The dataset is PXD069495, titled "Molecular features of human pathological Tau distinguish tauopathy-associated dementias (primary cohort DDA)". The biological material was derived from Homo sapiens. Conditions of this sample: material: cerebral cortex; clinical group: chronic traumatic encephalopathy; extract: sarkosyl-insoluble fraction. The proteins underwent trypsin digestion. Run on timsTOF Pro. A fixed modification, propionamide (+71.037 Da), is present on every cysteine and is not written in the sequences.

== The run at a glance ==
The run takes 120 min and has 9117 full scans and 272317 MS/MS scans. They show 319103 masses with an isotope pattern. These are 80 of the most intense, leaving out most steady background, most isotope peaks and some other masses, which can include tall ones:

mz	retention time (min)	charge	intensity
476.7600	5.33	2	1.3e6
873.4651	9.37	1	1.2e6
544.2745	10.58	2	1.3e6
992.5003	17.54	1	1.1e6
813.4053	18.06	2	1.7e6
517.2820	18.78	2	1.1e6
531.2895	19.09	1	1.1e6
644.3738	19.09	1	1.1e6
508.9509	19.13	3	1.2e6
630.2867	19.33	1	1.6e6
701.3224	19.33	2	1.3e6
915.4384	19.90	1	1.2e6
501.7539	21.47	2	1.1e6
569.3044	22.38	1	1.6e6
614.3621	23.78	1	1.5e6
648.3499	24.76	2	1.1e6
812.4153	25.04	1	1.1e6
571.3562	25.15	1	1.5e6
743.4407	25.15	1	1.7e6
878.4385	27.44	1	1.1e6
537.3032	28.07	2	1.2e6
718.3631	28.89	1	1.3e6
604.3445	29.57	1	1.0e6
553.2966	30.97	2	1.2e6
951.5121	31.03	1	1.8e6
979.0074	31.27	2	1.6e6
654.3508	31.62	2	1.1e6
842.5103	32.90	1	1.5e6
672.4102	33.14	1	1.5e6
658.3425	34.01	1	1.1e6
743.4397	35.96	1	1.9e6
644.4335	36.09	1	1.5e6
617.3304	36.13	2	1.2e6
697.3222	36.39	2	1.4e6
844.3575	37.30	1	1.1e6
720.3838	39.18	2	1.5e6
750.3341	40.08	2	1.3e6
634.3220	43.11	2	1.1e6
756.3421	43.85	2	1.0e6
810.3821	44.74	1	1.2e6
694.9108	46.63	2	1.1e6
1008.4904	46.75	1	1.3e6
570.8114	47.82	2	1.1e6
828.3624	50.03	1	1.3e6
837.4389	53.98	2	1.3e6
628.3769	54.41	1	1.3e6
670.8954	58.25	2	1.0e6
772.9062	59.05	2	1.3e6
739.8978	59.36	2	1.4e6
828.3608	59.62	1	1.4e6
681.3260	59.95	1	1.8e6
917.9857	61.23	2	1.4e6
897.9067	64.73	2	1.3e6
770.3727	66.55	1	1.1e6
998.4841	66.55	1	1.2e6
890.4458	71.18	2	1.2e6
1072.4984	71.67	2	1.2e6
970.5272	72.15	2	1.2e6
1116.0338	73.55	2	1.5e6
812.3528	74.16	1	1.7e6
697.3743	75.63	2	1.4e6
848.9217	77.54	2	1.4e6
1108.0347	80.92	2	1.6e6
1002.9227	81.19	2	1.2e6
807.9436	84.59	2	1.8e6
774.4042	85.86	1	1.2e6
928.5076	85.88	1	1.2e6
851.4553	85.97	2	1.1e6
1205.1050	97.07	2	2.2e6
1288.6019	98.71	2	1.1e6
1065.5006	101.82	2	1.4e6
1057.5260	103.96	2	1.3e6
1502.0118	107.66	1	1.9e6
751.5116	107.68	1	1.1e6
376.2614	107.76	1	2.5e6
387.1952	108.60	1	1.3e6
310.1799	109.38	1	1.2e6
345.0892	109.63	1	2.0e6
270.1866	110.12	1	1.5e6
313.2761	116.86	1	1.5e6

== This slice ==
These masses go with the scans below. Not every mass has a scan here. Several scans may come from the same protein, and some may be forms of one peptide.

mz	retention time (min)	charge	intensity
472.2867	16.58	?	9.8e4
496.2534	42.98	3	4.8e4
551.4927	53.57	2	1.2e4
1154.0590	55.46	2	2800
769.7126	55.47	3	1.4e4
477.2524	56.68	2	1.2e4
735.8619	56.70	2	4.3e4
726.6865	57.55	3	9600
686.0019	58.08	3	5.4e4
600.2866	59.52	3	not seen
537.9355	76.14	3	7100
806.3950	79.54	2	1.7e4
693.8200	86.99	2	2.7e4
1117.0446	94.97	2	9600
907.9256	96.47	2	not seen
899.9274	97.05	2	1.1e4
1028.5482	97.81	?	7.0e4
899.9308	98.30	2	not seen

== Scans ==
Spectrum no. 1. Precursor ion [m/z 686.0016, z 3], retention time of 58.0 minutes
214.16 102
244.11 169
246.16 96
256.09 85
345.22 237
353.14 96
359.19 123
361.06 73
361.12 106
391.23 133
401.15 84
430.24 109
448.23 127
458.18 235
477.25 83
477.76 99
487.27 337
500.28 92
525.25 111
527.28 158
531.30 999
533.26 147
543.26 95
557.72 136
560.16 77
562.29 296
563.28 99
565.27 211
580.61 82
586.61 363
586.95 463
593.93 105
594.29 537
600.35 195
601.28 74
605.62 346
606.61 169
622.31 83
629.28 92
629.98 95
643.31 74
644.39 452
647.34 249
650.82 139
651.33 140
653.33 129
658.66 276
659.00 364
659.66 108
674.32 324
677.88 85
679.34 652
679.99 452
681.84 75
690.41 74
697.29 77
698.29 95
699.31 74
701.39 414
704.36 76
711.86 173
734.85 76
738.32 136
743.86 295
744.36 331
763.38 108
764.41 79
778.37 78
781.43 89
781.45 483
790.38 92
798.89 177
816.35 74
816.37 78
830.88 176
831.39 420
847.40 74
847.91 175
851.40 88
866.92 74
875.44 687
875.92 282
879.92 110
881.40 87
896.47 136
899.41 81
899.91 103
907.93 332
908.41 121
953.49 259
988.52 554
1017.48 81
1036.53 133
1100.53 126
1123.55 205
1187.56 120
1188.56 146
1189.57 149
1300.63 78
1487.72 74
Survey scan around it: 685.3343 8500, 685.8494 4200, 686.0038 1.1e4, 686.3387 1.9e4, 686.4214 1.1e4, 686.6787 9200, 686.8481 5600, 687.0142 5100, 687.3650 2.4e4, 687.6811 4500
Annotated peaks: 246.16 -> y2 +AR, 345.22 -> y3 +V, 531.30 -> y4 +W, 644.39 -> y5 +L, 781.45 -> y6 +H, 391.23 -> y6++, 896.47 -> y7 +D, 953.49 -> y8 +G, 477.25 -> y8++, 1100.53 -> y9 +M(ox), 1187.56 -> y10 +S, 594.29 -> y10++, 1300.63 -> y11 +I, 650.82 -> y11++, 679.34 -> y12++ +G, 743.86 -> y13++ +E, 830.88 -> y14++ +C, 586.61 -> y15+++ +P, 907.93 -> y16++ +G, 605.62 -> y16+++, 643.31 -> y17+++ +I, 699.31 -> b6, 764.41 -> y6-NH3, 1036.53 -> y9-CH4SO, 562.29 -> y10-CH4SO++, 647.34 -> y12-CH4SO++, 711.86 -> y13-CH4SO++, 734.85 -> y13-H2O++, 798.89 -> y14-CH4SO++, 875.92 -> y16-CH4SO++, 899.41 -> y16-NH3++, 738.32 -> b7-H2O, 851.40 -> b8-H2O, 698.29 -> b13-NH3++, 679.99 -> p-H2O+++, 401.15 -> int PCE, 477.76 -> y8++ iso1, 586.95 -> y15+++ iso1, 651.33 -> y11++ iso1, 744.36 -> y13++ iso1, 899.91 -> y16-NH3++ iso1, 1188.56 -> y10 iso1, 1189.57 -> y10 iso2
Peptide call: QIGPCEGISM(ox)GDHLWVAR
Probability: 0.99

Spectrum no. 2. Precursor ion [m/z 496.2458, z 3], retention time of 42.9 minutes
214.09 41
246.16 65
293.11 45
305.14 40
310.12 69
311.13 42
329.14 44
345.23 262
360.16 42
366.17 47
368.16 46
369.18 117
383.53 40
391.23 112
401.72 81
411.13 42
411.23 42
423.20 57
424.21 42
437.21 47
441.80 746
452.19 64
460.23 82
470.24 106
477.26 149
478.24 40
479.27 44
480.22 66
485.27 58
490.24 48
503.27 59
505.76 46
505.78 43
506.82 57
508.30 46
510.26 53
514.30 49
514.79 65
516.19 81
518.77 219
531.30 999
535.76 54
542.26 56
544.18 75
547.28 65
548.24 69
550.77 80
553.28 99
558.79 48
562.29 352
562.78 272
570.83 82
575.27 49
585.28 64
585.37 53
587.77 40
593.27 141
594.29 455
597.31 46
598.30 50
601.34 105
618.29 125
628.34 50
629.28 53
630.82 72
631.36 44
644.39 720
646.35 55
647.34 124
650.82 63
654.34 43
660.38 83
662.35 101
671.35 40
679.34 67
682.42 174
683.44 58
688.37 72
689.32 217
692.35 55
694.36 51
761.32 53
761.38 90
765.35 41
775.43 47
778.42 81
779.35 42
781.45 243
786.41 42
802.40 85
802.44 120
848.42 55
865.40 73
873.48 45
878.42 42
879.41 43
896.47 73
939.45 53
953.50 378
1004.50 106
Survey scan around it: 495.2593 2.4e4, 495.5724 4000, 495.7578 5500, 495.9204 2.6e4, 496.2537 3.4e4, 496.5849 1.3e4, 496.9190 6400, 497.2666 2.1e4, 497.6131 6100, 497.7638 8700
Compared with scan 1, this peptide measures about 569.27 Da lighter. Shared peaks include scan 1's y6, y6++, y7, y8, y8++, y10++, y11++ and y12++.
Annotated peaks: 246.16 -> y2 +AR, 345.23 -> y3 +V, 531.30 -> y4 +W, 644.39 -> y5 +L, 781.45 -> y6 +H, 391.23 -> y6++, 896.47 -> y7 +D, 953.50 -> y8 +G, 477.26 -> y8++, 550.77 -> y9++ +M(ox), 594.29 -> y10++ +S, 650.82 -> y11++ +I, 679.34 -> y12++ +G, 518.77 -> y9-CH4SO++, 542.26 -> y9-NH3++, 562.29 -> y10-CH4SO++, 585.28 -> y10-H2O++, 647.34 -> y12-CH4SO++, 369.18 -> b4-H2O, 490.24 -> p-H2O+++, 310.12 -> int GDH, 423.20 -> int GDHL
Peptide call: EGISM(ox)GDHLWVAR
Probability: 0.99

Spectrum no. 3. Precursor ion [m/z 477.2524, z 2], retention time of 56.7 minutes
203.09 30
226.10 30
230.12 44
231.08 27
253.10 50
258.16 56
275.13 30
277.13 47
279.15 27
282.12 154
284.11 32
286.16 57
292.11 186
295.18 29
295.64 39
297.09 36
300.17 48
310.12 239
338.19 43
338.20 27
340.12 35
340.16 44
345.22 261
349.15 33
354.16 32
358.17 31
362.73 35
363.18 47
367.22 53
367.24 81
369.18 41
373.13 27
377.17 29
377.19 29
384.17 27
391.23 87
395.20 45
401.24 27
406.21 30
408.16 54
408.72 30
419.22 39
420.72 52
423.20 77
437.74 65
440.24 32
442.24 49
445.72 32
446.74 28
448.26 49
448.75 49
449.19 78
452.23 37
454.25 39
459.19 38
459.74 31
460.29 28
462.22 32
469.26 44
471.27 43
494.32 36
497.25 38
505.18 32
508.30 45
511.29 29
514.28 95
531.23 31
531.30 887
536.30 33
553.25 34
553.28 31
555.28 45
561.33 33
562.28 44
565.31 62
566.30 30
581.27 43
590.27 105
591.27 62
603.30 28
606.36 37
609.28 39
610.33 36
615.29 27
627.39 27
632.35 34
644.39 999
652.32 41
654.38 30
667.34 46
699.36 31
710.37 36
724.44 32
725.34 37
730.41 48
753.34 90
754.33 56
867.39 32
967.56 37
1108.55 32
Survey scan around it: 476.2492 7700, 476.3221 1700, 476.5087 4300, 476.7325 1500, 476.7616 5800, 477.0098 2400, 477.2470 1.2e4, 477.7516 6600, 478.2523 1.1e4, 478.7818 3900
Compared with scan 2, the neutral mass is about 533.23 Da lighter. Recurring here: scan 2's y3, y4, y5 and y6++.
Annotated peaks: 345.22 -> y3 +VAR, 531.30 -> y4 +W, 644.39 -> y5 +L, 391.23 -> y6++ +H, 448.75 -> y7++ +D, 310.12 -> b3 +GDH, 423.20 -> b4 +L, 609.28 -> b5 +W, 514.28 -> y4-NH3, 292.11 -> b3-H2O, 591.27 -> b5-H2O, 282.12 -> a3, 395.20 -> a4, 258.16 -> int WV-CO, 286.16 -> int WV, 300.17 -> int LW, 536.30 -> int HLWV
Peptide call: GDHLWVAR
Probability: 0.98

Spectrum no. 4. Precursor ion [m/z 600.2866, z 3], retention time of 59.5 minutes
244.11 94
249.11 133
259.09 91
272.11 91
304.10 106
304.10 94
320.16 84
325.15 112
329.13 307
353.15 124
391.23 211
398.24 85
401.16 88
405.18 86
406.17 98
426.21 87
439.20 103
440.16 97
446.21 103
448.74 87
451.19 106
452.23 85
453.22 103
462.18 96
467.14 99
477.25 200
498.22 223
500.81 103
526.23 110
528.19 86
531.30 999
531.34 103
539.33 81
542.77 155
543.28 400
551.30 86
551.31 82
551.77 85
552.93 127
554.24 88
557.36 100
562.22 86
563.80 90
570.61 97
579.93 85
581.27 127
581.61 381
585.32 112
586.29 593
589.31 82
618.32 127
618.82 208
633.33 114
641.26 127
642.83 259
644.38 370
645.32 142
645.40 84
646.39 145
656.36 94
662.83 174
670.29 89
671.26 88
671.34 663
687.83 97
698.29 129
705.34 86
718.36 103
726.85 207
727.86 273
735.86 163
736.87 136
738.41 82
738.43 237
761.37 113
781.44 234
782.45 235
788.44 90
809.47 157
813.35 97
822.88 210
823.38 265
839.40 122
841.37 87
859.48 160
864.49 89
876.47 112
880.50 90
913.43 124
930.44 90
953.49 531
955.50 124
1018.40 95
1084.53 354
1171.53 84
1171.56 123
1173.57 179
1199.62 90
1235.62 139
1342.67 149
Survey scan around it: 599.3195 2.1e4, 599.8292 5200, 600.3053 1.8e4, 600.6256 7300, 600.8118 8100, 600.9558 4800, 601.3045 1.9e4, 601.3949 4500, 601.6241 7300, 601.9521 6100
Compared with scan 3, the neutral mass is about 845.35 Da heavier. Shared peaks include scan 3's y4, y5, y6++ and y7++.
Annotated peaks: 531.30 -> y4, 644.38 -> y5 +L, 781.44 -> y6 +H, 391.23 -> y6++, 448.74 -> y7++ +D, 953.49 -> y8 +G, 477.25 -> y8++, 1084.53 -> y9 +M, 542.77 -> y9++, 1171.56 -> y10 +S, 586.29 -> y10++, 642.83 -> y11++ +I, 671.34 -> y12++ +G, 735.86 -> y13++ +E, 822.88 -> y14++ +C, 581.27 -> y15+++ +P, 329.13 -> b3 +GPC, 1018.40 -> b10, 662.83 -> y12-NH3++, 726.85 -> y13-H2O++, 440.16 -> b4-H2O, 304.10 -> int MGD, 782.45 -> y6 iso1, 823.38 -> y14++ iso1
Peptide call: GPCEGISMGDHLWVAR
Probability: 0.99

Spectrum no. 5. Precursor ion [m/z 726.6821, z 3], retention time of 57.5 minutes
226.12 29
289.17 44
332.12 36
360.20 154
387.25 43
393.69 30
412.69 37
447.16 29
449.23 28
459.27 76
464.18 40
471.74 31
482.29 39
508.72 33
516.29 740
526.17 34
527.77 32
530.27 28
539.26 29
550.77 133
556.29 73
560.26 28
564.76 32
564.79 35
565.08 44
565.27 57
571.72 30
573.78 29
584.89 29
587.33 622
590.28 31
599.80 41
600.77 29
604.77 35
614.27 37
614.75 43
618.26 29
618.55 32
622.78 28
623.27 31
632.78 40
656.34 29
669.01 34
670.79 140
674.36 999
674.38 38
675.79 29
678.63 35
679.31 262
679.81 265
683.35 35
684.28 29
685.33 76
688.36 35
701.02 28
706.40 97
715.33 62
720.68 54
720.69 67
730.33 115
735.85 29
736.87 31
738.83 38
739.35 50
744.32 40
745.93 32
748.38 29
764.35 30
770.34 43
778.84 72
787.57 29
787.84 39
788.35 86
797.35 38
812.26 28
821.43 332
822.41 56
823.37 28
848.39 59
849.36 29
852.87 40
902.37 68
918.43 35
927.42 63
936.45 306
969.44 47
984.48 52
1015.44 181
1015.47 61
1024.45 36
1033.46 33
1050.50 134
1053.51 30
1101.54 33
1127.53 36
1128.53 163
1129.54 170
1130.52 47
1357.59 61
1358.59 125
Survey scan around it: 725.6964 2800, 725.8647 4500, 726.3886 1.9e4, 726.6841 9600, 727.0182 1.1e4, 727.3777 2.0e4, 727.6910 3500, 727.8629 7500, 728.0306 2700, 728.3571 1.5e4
Annotated peaks: 289.17 -> y2 +NR, 360.20 -> y3 +A, 459.27 -> y4 +V, 516.29 -> y5 +G, 587.33 -> y6 +A, 674.36 -> y7 +S, 821.43 -> y8 +F, 936.45 -> y9 +D, 1050.50 -> y10 +N, 556.29 -> b5, 685.33 -> b6 +E, 393.69 -> b7++ +T, 1015.44 -> b9 +S(fo)N, 1128.53 -> b10 +I, 564.76 -> b10++, 1357.59 -> b12 +ND, 679.31 -> b12++, 656.34 -> y7-H2O, 918.43 -> y9-H2O, 1033.46 -> y10-NH3, 573.78 -> y11-NH3++, 738.83 -> y14-NH3++, 1024.45 -> y19-NH3++, 670.79 -> b12-NH3++, 744.32 -> b13-NH3++, 787.84 -> b14-NH3++, 823.37 -> b15-NH3++, 720.68 -> p-H2O+++, 464.18 -> int NDFS, 679.81 -> b12++ iso1, 1129.54 -> b10 iso1
Peptide call: LTGFHETS(fo)NINDFSAGVANR
Probability: 0.65
Close rivals: LTGFHET(fo)SNINDFSAGVANR (0.20)
Too few site-determining ions to place the modification firmly.

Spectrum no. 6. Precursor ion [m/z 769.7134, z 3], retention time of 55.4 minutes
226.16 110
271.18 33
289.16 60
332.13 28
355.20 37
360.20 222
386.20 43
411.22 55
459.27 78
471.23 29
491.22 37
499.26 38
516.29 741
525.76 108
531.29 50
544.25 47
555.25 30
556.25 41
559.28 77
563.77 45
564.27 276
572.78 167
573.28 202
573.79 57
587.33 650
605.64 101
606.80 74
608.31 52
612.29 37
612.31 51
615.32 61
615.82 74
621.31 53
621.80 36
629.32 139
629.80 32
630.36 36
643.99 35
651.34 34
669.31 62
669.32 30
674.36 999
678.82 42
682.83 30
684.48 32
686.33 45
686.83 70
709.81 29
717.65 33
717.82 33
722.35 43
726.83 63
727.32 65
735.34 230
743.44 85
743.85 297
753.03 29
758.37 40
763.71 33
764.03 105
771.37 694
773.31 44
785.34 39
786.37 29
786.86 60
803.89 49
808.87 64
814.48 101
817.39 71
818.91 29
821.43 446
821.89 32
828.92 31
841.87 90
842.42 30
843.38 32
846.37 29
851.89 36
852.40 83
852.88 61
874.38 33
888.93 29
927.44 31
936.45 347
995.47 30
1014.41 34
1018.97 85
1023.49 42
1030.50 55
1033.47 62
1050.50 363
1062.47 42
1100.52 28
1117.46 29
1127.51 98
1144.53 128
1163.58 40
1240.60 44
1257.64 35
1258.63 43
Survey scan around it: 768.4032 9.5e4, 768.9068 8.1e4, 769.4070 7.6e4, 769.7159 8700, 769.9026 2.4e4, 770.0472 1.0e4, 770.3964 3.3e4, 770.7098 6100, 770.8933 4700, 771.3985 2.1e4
Annotated peaks: 289.16 -> y2 +NR, 360.20 -> y3 +A, 459.27 -> y4 +V, 516.29 -> y5 +G, 587.33 -> y6 +A, 674.36 -> y7 +S, 821.43 -> y8 +F, 411.22 -> y8++, 936.45 -> y9 +D, 1050.50 -> y10 +N, 525.76 -> y10++, 1163.58 -> y11 +I, 682.83 -> y13++ +SN, 1018.97 -> y19++, 271.18 -> b2 +R(cit)L, 842.42 -> b7, 1030.50 -> b9 +TS, 1144.53 -> b10 +N, 572.78 -> b10++, 1257.64 -> b11 +I, 629.32 -> b11++, 686.33 -> b12++ +N, 743.85 -> b13++ +D, 817.39 -> b14++ +F, 499.26 -> y5-NH3, 1033.47 -> y10-NH3, 355.20 -> b3-NH3, 1127.51 -> b10-NH3, 563.77 -> b10-H2O++, 564.27 -> b10-NH3++, 1240.60 -> b11-NH3, 735.34 -> b13-NH3++, 808.87 -> b14-NH3++, 851.89 -> b15-H2O++, 852.40 -> b15-NH3++, 763.71 -> p-H2O+++, 764.03 -> p-NH3+++, 573.28 -> b10++ iso1, 686.83 -> b12++ iso1
Peptide call: R(cit)LTGFHETSNINDFSAGVANR
Probability: 0.90

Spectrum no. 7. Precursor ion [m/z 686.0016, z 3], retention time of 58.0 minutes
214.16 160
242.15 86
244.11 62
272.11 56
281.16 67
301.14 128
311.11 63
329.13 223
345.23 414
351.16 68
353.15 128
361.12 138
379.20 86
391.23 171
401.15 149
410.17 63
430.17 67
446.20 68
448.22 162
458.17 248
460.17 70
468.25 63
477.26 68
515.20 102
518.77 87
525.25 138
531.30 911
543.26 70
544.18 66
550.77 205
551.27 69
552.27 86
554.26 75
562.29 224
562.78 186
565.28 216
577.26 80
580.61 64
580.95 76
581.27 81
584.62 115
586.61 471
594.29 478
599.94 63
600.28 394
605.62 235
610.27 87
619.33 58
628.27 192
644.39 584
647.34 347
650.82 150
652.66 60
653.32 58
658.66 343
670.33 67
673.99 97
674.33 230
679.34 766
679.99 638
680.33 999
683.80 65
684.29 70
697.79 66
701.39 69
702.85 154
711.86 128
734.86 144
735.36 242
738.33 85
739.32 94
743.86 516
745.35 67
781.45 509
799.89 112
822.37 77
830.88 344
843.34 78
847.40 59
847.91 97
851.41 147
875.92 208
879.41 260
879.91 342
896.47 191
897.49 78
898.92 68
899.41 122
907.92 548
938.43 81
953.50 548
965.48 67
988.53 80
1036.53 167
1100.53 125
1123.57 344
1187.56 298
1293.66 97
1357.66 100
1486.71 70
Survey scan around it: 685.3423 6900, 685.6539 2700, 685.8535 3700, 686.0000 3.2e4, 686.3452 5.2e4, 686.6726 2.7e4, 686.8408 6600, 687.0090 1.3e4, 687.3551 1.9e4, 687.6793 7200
Same precursor as scan 1 and at about the same time. The peaks in common include scan 1's y10++, y11++, y12++, y13++, y14++, y15+++, y16++ and y16+++.
Annotated peaks: 345.23 -> y3 +VAR, 531.30 -> y4 +W, 644.39 -> y5 +L, 781.45 -> y6 +H, 391.23 -> y6++, 896.47 -> y7 +D, 953.50 -> y8 +G, 477.26 -> y8++, 1100.53 -> y9 +M(ox), 550.77 -> y9++, 1187.56 -> y10 +S, 594.29 -> y10++, 650.82 -> y11++ +I, 1357.66 -> y12 +G, 679.34 -> y12++, 1486.71 -> y13 +E, 743.86 -> y13++, 830.88 -> y14++ +C, 879.41 -> y15++ +P, 586.61 -> y15+++, 907.92 -> y16++ +G, 605.62 -> y16+++, 242.15 -> b2 +QI, 468.25 -> y8-H2O++, 1036.53 -> y9-CH4SO, 1123.57 -> y10-CH4SO, 562.29 -> y10-CH4SO++, 1293.66 -> y12-CH4SO, 647.34 -> y12-CH4SO++, 670.33 -> y12-H2O++, 711.86 -> y13-CH4SO++, 734.86 -> y13-H2O++, 735.36 -> y13-NH3++, 822.37 -> y14-NH3++, 875.92 -> y16-CH4SO++, 898.92 -> y16-H2O++, 899.41 -> y16-NH3++, 281.16 -> b3-H2O, 379.20 -> b4-NH3, 552.27 -> b5-H2O, 738.33 -> b7-H2O, 851.41 -> b8-H2O, 938.43 -> b9-H2O, 697.79 -> b13-H2O++, 214.16 -> a2, 679.99 -> p-H2O+++, 244.11 -> int PC-CO, 272.11 -> int PC, 329.13 -> int GPC, 361.12 -> int CEG, 401.15 -> int PCE, 458.17 -> int GPCE, 680.33 -> p-H2O+++ iso1, 879.91 -> y15++ iso1
Peptide call: QIGPCEGISM(ox)GDHLWVAR
Probability: 0.99

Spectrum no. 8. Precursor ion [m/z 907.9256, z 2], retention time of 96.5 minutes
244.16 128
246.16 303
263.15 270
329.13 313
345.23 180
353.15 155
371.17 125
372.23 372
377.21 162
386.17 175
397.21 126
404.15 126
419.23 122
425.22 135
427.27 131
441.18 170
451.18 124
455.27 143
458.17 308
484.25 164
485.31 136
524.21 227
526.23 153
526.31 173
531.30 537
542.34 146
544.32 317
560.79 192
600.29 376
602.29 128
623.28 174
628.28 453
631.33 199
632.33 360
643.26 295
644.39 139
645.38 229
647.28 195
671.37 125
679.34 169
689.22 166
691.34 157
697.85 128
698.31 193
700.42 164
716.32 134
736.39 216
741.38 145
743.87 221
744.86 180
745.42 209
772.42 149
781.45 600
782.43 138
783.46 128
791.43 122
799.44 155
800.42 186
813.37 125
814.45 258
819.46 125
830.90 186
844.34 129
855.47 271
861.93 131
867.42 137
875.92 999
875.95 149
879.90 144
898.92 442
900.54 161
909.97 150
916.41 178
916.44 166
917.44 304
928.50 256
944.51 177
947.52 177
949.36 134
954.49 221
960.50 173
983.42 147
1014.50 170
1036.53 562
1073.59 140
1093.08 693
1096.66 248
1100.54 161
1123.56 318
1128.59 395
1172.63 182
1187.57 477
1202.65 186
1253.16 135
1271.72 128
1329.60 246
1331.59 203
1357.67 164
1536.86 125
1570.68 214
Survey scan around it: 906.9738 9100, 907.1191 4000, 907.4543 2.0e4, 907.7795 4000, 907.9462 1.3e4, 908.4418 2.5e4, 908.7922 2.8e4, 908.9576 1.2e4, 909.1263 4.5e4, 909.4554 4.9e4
Relative to scan 4, this peptide measures about 16.00 Da heavier. Recurring here: scan 4's b3, y4, y5 and y6. Shifted by that mass, divided by the ion's charge: that scan's y9 to 1100.54, y10 to 1187.57, y12++ to 679.34, y13++ to 743.87.
Annotated peaks: 246.16 -> y2 +AR, 345.23 -> y3 +V, 531.30 -> y4 +W, 644.39 -> y5 +L, 781.45 -> y6 +H, 1100.54 -> y9 +M(ox)GD, 1187.57 -> y10 +S, 1357.67 -> y12 +GI, 679.34 -> y12++, 743.87 -> y13++ +E, 329.13 -> b3 +GPC, 458.17 -> b4 +E, 628.28 -> b6 +GI, 1036.53 -> y9-CH4SO, 844.34 -> b8-H2O, 600.29 -> a6, 875.92 -> p-CH4SO++, 898.92 -> p-H2O++
Peptide call: GPCEGISM(ox)GDHLWVAR
Probability: 0.99

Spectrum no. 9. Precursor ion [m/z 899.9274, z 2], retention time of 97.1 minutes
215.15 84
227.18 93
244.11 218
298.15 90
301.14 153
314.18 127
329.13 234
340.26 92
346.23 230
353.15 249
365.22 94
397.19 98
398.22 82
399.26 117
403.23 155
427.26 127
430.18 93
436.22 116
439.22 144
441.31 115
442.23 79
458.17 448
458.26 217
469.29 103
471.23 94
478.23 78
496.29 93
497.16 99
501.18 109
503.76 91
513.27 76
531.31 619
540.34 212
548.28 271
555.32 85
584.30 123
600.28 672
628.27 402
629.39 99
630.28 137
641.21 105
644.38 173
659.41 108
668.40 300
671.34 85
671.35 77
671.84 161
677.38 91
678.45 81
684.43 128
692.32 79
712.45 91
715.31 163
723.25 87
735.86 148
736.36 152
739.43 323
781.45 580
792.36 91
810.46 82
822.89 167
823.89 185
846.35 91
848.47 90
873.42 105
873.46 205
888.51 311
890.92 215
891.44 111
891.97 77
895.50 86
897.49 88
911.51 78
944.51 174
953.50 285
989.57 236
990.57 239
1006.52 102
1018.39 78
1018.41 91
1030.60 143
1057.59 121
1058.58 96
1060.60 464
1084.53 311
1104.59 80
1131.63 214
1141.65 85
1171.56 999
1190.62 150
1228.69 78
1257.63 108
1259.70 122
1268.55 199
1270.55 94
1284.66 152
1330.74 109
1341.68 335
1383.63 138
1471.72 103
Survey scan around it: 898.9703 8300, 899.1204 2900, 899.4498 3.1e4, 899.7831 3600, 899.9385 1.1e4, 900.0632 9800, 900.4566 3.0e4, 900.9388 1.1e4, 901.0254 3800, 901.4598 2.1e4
The same neutral mass as scan 4, in a different charge state, but 38 min later. Shared peaks include scan 4's y5, y6, y8, y9, y10, y12++, y13++ and y14++.
Annotated peaks: 531.31 -> y4, 644.38 -> y5 +L, 781.45 -> y6 +H, 953.50 -> y8 +GD, 1084.53 -> y9 +M, 1171.56 -> y10 +S, 1284.66 -> y11 +I, 1341.68 -> y12 +G, 671.34 -> y12++, 735.86 -> y13++ +E, 822.89 -> y14++ +C, 329.13 -> b3 +GPC, 458.17 -> b4 +E, 628.27 -> b6 +GI, 715.31 -> b7 +S, 846.35 -> b8 +M, 1018.39 -> b10 +GD, 1268.55 -> b12 +HL, 301.14 -> a3, 430.18 -> a4, 600.28 -> a6, 890.92 -> p-H2O++, 736.36 -> y13++ iso1
Peptide call: GPCEGISMGDHLWVAR
Probability: 0.99

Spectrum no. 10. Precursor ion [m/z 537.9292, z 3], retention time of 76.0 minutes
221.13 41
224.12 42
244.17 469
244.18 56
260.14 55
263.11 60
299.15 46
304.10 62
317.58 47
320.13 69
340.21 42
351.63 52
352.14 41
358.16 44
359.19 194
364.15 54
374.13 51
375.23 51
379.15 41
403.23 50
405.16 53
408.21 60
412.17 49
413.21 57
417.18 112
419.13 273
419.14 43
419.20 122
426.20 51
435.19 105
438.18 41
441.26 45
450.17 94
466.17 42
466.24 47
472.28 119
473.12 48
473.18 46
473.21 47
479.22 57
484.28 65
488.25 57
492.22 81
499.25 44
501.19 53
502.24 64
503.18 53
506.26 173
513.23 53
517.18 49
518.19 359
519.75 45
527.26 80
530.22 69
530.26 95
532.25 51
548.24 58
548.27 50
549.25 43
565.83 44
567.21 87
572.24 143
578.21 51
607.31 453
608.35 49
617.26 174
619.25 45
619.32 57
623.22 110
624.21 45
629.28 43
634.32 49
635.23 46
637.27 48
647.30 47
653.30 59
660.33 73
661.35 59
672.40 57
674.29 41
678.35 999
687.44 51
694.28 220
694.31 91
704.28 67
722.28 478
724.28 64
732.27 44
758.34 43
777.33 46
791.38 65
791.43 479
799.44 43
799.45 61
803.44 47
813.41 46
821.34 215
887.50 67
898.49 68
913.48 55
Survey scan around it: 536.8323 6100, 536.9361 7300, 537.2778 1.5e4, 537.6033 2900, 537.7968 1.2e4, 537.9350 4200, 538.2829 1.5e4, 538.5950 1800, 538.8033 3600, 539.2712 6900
Annotated peaks: 244.17 -> y2 +PK, 359.19 -> y3 +D, 506.26 -> y4 +F, 607.31 -> y5 +T, 678.35 -> y6 +A, 791.43 -> y7 +I, 518.19 -> b4, 722.28 -> b6 +FG, 821.34 -> b7 +V, 488.25 -> y4-H2O, 660.33 -> y6-H2O, 694.28 -> a6, 532.25 -> p-NH3+++, 263.11 -> int DF, 304.10 -> int CE, 320.13 -> int DFG, 364.15 -> int TFD, 419.13 -> int CED, 419.20 -> int DFGV, 435.19 -> int ATFD
Peptide call: VCEDFGVIATFDPK
Probability: 0.99

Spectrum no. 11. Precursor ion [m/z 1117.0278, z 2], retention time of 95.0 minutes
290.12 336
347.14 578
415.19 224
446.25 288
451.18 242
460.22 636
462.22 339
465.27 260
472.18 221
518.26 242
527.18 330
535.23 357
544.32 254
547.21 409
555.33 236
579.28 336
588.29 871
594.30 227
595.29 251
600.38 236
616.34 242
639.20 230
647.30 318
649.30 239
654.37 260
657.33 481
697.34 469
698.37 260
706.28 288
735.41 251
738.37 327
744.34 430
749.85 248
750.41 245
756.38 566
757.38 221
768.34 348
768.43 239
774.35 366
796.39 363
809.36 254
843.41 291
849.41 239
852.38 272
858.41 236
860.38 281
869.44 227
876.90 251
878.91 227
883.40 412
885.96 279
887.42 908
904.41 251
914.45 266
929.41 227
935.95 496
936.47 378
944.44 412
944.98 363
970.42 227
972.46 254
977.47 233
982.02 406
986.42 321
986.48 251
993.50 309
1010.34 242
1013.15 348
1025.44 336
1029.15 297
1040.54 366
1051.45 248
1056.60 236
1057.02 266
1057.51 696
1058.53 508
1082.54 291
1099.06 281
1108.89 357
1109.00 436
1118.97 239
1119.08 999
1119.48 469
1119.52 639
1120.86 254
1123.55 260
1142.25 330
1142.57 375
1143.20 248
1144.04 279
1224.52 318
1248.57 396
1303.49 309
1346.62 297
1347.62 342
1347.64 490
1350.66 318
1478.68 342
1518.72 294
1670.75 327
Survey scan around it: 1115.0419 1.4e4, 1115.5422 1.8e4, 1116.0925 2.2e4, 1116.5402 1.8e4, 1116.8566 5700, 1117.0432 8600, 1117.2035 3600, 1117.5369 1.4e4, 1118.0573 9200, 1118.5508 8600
Annotated peaks: 290.12 -> y2 +PC, 347.14 -> y3 +G, 460.22 -> y4 +I, 588.29 -> y5 +Q, 1346.62 -> y11, 657.33 -> b7, 756.38 -> b8 +V, 887.42 -> b9 +M, 738.37 -> b8-H2O, 1347.62 -> y11 iso1
Peptide call: IAGTNAEVMPAQWEFQIGPC
Probability: 0.85

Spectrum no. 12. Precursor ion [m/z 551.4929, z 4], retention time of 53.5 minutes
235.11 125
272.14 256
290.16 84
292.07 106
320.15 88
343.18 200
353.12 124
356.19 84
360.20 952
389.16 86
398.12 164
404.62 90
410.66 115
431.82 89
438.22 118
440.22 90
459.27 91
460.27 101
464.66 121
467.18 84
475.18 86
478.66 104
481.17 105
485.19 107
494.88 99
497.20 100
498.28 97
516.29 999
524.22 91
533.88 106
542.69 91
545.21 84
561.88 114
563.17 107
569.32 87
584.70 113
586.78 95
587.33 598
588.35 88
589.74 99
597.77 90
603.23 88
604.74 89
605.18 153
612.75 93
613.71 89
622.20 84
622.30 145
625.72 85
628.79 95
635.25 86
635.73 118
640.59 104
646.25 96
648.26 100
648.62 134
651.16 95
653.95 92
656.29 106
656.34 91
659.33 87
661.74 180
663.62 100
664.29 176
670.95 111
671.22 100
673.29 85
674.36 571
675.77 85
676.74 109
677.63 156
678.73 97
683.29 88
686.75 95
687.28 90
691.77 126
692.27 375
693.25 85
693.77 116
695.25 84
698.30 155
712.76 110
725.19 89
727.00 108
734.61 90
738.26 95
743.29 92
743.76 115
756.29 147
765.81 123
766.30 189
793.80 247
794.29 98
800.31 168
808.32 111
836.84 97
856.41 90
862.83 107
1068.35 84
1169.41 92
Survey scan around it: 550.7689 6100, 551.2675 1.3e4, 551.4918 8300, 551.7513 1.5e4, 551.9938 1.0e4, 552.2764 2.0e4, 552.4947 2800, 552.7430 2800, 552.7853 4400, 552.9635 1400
Annotated peaks: 360.20 -> y3 +ANR, 459.27 -> y4 +V, 516.29 -> y5 +G, 587.33 -> y6 +A, 674.36 -> y7 +S, 691.77 -> b12++, 272.14 -> y2-NH3, 343.18 -> y3-NH3, 756.29 -> b13-H2O++, 800.31 -> b14-NH3++
Peptide call: LTGFHETSNINDFSAGVANR, carrying an iron(III) ion in place of three protons (+52.911 Da) at an undetermined site
Probability: 0.40

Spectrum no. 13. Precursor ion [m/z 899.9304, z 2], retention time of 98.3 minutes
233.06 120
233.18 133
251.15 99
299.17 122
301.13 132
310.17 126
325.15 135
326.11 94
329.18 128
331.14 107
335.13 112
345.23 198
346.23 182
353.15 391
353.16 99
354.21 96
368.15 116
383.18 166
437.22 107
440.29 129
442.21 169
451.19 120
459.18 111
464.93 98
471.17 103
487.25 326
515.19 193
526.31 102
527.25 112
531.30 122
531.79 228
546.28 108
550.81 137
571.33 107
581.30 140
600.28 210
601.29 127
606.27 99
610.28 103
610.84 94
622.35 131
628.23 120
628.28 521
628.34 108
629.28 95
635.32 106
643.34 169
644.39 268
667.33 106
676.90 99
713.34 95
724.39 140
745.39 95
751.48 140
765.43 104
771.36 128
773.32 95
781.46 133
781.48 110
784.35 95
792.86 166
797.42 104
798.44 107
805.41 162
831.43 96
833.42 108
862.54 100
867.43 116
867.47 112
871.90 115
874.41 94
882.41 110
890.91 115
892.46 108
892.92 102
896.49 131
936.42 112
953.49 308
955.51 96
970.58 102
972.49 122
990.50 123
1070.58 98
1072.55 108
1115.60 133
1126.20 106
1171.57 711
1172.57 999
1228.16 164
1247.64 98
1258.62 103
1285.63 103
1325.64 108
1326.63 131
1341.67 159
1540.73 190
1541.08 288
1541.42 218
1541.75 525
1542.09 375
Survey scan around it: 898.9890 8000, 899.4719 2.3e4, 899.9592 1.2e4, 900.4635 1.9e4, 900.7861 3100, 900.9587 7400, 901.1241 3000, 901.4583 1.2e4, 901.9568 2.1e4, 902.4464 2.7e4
Same precursor as scan 9. The peaks in common include scan 9's b6, y4, y5, y6, y8, y10 and y12.
Annotated peaks: 531.30 -> y4, 644.39 -> y5 +L, 781.46 -> y6 +H, 896.49 -> y7 +D, 953.49 -> y8 +G, 1171.57 -> y10 +SM, 1341.67 -> y12 +GI, 515.19 -> b5, 628.28 -> b6 +I, 301.13 -> a3, 600.28 -> a6, 890.91 -> p-H2O++, 1172.57 -> y10 iso1
Peptide call: GPCEGISMGDHLWVAR
Probability: 0.99

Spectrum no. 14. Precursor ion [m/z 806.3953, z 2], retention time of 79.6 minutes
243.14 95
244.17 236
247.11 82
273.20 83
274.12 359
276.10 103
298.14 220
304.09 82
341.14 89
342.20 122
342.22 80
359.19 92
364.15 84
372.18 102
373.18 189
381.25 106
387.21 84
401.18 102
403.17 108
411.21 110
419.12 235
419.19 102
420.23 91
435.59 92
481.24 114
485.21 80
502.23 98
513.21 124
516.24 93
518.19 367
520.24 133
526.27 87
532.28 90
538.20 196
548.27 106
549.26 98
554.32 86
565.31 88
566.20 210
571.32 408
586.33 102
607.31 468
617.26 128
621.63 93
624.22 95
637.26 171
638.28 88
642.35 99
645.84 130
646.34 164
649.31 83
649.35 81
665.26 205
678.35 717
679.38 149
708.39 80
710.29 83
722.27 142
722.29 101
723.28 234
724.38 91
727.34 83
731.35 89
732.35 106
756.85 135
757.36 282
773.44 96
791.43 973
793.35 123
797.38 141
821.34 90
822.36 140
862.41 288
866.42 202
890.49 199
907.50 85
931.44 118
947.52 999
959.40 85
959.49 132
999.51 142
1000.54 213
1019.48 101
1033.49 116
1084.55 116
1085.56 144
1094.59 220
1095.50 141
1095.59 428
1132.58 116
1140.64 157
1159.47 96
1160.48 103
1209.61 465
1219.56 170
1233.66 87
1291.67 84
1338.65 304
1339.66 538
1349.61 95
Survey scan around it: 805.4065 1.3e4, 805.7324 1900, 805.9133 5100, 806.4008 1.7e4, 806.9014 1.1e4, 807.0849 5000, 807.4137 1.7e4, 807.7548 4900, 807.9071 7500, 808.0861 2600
The same neutral mass as scan 10, at another charge, but 4 min later. Shared peaks include that scan's b4, b6, b7, y2, y3, y5, y6 and y7.
Annotated peaks: 244.17 -> y2 +PK, 359.19 -> y3 +D, 607.31 -> y5 +TF, 678.35 -> y6 +A, 791.43 -> y7 +I, 890.49 -> y8 +V, 947.52 -> y9 +G, 1094.59 -> y10 +F, 1209.61 -> y11 +D, 1338.65 -> y12 +E, 756.85 -> y13++ +C, 274.12 -> b2 +VC, 403.17 -> b3 +E, 518.19 -> b4 +D, 665.26 -> b5 +F, 722.27 -> b6 +G, 821.34 -> b7 +V, 637.26 -> a5, 793.35 -> a7, 797.38 -> p-H2O++, 364.15 -> int TFD, 419.12 -> int CED, 419.19 -> int DFGV
Peptide call: VCEDFGVIATFDPK
Probability: 0.99

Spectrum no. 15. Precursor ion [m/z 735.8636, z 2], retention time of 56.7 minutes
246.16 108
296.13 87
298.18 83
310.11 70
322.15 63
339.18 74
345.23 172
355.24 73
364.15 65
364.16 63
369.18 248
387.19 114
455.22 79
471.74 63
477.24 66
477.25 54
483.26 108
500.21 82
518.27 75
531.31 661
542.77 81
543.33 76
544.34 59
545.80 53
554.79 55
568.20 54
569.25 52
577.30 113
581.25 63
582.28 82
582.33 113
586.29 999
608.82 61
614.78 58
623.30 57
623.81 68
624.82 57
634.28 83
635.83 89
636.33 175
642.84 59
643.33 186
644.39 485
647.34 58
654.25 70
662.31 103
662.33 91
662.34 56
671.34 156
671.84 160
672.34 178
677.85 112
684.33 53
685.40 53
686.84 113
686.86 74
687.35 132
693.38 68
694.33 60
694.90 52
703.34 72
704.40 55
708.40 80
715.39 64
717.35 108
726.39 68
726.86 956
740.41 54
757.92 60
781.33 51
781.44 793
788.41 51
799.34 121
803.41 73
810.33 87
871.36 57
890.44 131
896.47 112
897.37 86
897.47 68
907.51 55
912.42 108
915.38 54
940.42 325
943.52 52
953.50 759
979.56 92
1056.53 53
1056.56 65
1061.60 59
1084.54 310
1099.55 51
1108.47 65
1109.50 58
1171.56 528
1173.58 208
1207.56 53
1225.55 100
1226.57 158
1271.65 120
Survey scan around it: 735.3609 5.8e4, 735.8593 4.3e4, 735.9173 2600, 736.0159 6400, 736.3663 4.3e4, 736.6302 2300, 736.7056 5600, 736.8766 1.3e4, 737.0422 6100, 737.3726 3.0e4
Against scan 2, this peptide measures about 16.00 Da lighter. Shared peaks include scan 2's y2, y3, y4, y5, y6, y7, y8 and y8++. Moved by the same mass, divided by the ion's charge: scan 2's y9++ to 542.77, y10++ to 586.29, y12++ to 671.34.
Annotated peaks: 246.16 -> y2 +AR, 345.23 -> y3 +V, 531.31 -> y4 +W, 644.39 -> y5 +L, 781.44 -> y6 +H, 896.47 -> y7 +D, 953.50 -> y8 +G, 477.25 -> y8++, 1084.54 -> y9 +M, 542.77 -> y9++, 1171.56 -> y10 +S, 586.29 -> y10++, 671.34 -> y12++ +GI, 387.19 -> b4, 940.42 -> b9, 1225.55 -> b11 +WV, 662.34 -> y12-H2O++, 369.18 -> b4-H2O, 500.21 -> b5-H2O, 1108.47 -> b10-H2O, 1207.56 -> b11-H2O, 912.42 -> a9, 726.86 -> p-H2O++, 310.11 -> int GDH, 671.84 -> y12++ iso1, 672.34 -> y12++ iso2
Peptide call: EGISMGDHLWVAR
Probability: 0.99

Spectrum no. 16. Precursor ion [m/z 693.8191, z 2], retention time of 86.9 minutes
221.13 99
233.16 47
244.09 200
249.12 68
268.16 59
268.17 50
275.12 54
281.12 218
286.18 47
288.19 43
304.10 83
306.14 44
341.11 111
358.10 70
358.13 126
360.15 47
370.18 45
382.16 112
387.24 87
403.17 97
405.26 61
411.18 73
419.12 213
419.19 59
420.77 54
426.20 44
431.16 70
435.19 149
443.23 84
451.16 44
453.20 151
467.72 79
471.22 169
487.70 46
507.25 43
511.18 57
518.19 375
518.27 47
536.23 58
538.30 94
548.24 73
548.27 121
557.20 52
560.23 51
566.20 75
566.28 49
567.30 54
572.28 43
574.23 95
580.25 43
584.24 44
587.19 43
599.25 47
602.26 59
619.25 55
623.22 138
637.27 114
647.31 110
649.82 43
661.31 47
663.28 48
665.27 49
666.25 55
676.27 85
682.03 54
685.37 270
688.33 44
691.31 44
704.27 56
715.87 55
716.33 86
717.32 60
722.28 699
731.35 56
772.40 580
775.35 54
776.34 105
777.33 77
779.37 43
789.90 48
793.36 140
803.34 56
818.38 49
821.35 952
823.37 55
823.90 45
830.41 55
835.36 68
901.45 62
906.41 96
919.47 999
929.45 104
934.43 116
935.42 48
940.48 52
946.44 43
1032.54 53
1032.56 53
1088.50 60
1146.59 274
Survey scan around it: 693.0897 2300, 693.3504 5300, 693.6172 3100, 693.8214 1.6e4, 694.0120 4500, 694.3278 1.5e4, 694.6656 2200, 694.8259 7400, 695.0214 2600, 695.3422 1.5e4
Compared with scan 10, the neutral mass is about 225.14 Da lighter. The peaks in common include scan 10's b4, b6 and b7. Moved by the same mass: scan 10's y4 to 281.12 (y2 here), y5 to 382.16 (y3 here), y6 to 453.20 (y4 here), y7 to 566.28 (y5 here).
Annotated peaks: 281.12 -> y2 +FD, 382.16 -> y3 +T, 453.20 -> y4 +A, 566.28 -> y5 +I, 403.17 -> b3 +VCE, 518.19 -> b4 +D, 665.27 -> b5 +F, 722.28 -> b6 +G, 821.35 -> b7 +V, 934.43 -> b8 +I, 435.19 -> y4-H2O, 548.27 -> y5-H2O, 704.27 -> b6-H2O, 803.34 -> b7-H2O, 1088.50 -> b10-H2O, 637.27 -> a5, 793.36 -> a7, 268.16 -> int IAT-H2O, 286.18 -> int IAT, 419.12 -> int CED, 419.19 -> int DFGV
Peptide call: VCEDFGVIATFD
Probability: 0.99

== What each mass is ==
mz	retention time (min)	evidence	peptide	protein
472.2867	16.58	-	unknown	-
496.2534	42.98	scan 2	EGISM(ox)GDHLWVAR	GLUL
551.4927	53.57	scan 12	LTGFHETSNINDFSAGVANR and an iron(III) ion in place of three protons (+52.911 Da), position not fixed by the fragments (only a guess)	GLUL, if the peptide is right
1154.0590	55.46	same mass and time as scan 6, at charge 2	R(cit)LTGFHETSNINDFSAGVANR	GLUL
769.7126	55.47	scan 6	R(cit)LTGFHETSNINDFSAGVANR	GLUL
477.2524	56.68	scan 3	GDHLWVAR	GLUL
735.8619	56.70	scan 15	EGISMGDHLWVAR	GLUL
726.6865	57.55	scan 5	LTGFHETS(fo)NINDFSAGVANR (site uncertain)	GLUL
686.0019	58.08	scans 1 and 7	QIGPCEGISM(ox)GDHLWVAR	GLUL
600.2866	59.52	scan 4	GPCEGISMGDHLWVAR	GLUL
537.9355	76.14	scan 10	VCEDFGVIATFDPK	GLUL
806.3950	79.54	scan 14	VCEDFGVIATFDPK	GLUL
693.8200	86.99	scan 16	VCEDFGVIATFD	GLUL
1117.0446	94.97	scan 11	IAGTNAEVMPAQWEFQIGPC	GLUL
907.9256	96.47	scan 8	GPCEGISM(ox)GDHLWVAR	GLUL
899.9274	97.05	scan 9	GPCEGISMGDHLWVAR	GLUL
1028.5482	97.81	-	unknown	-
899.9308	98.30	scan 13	GPCEGISMGDHLWVAR	GLUL

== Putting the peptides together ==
- Scans 1, 2, 3, 4, 5, 6, 7, 8, 9, 10, 11, 13, 14, 15 and 16: 9 peptides of Glutamine synthetase (GLUL, P15104). These scans cover residues 190-222, 228-241 and 299-319 of its 373 residues. Scan 12 may belong here too.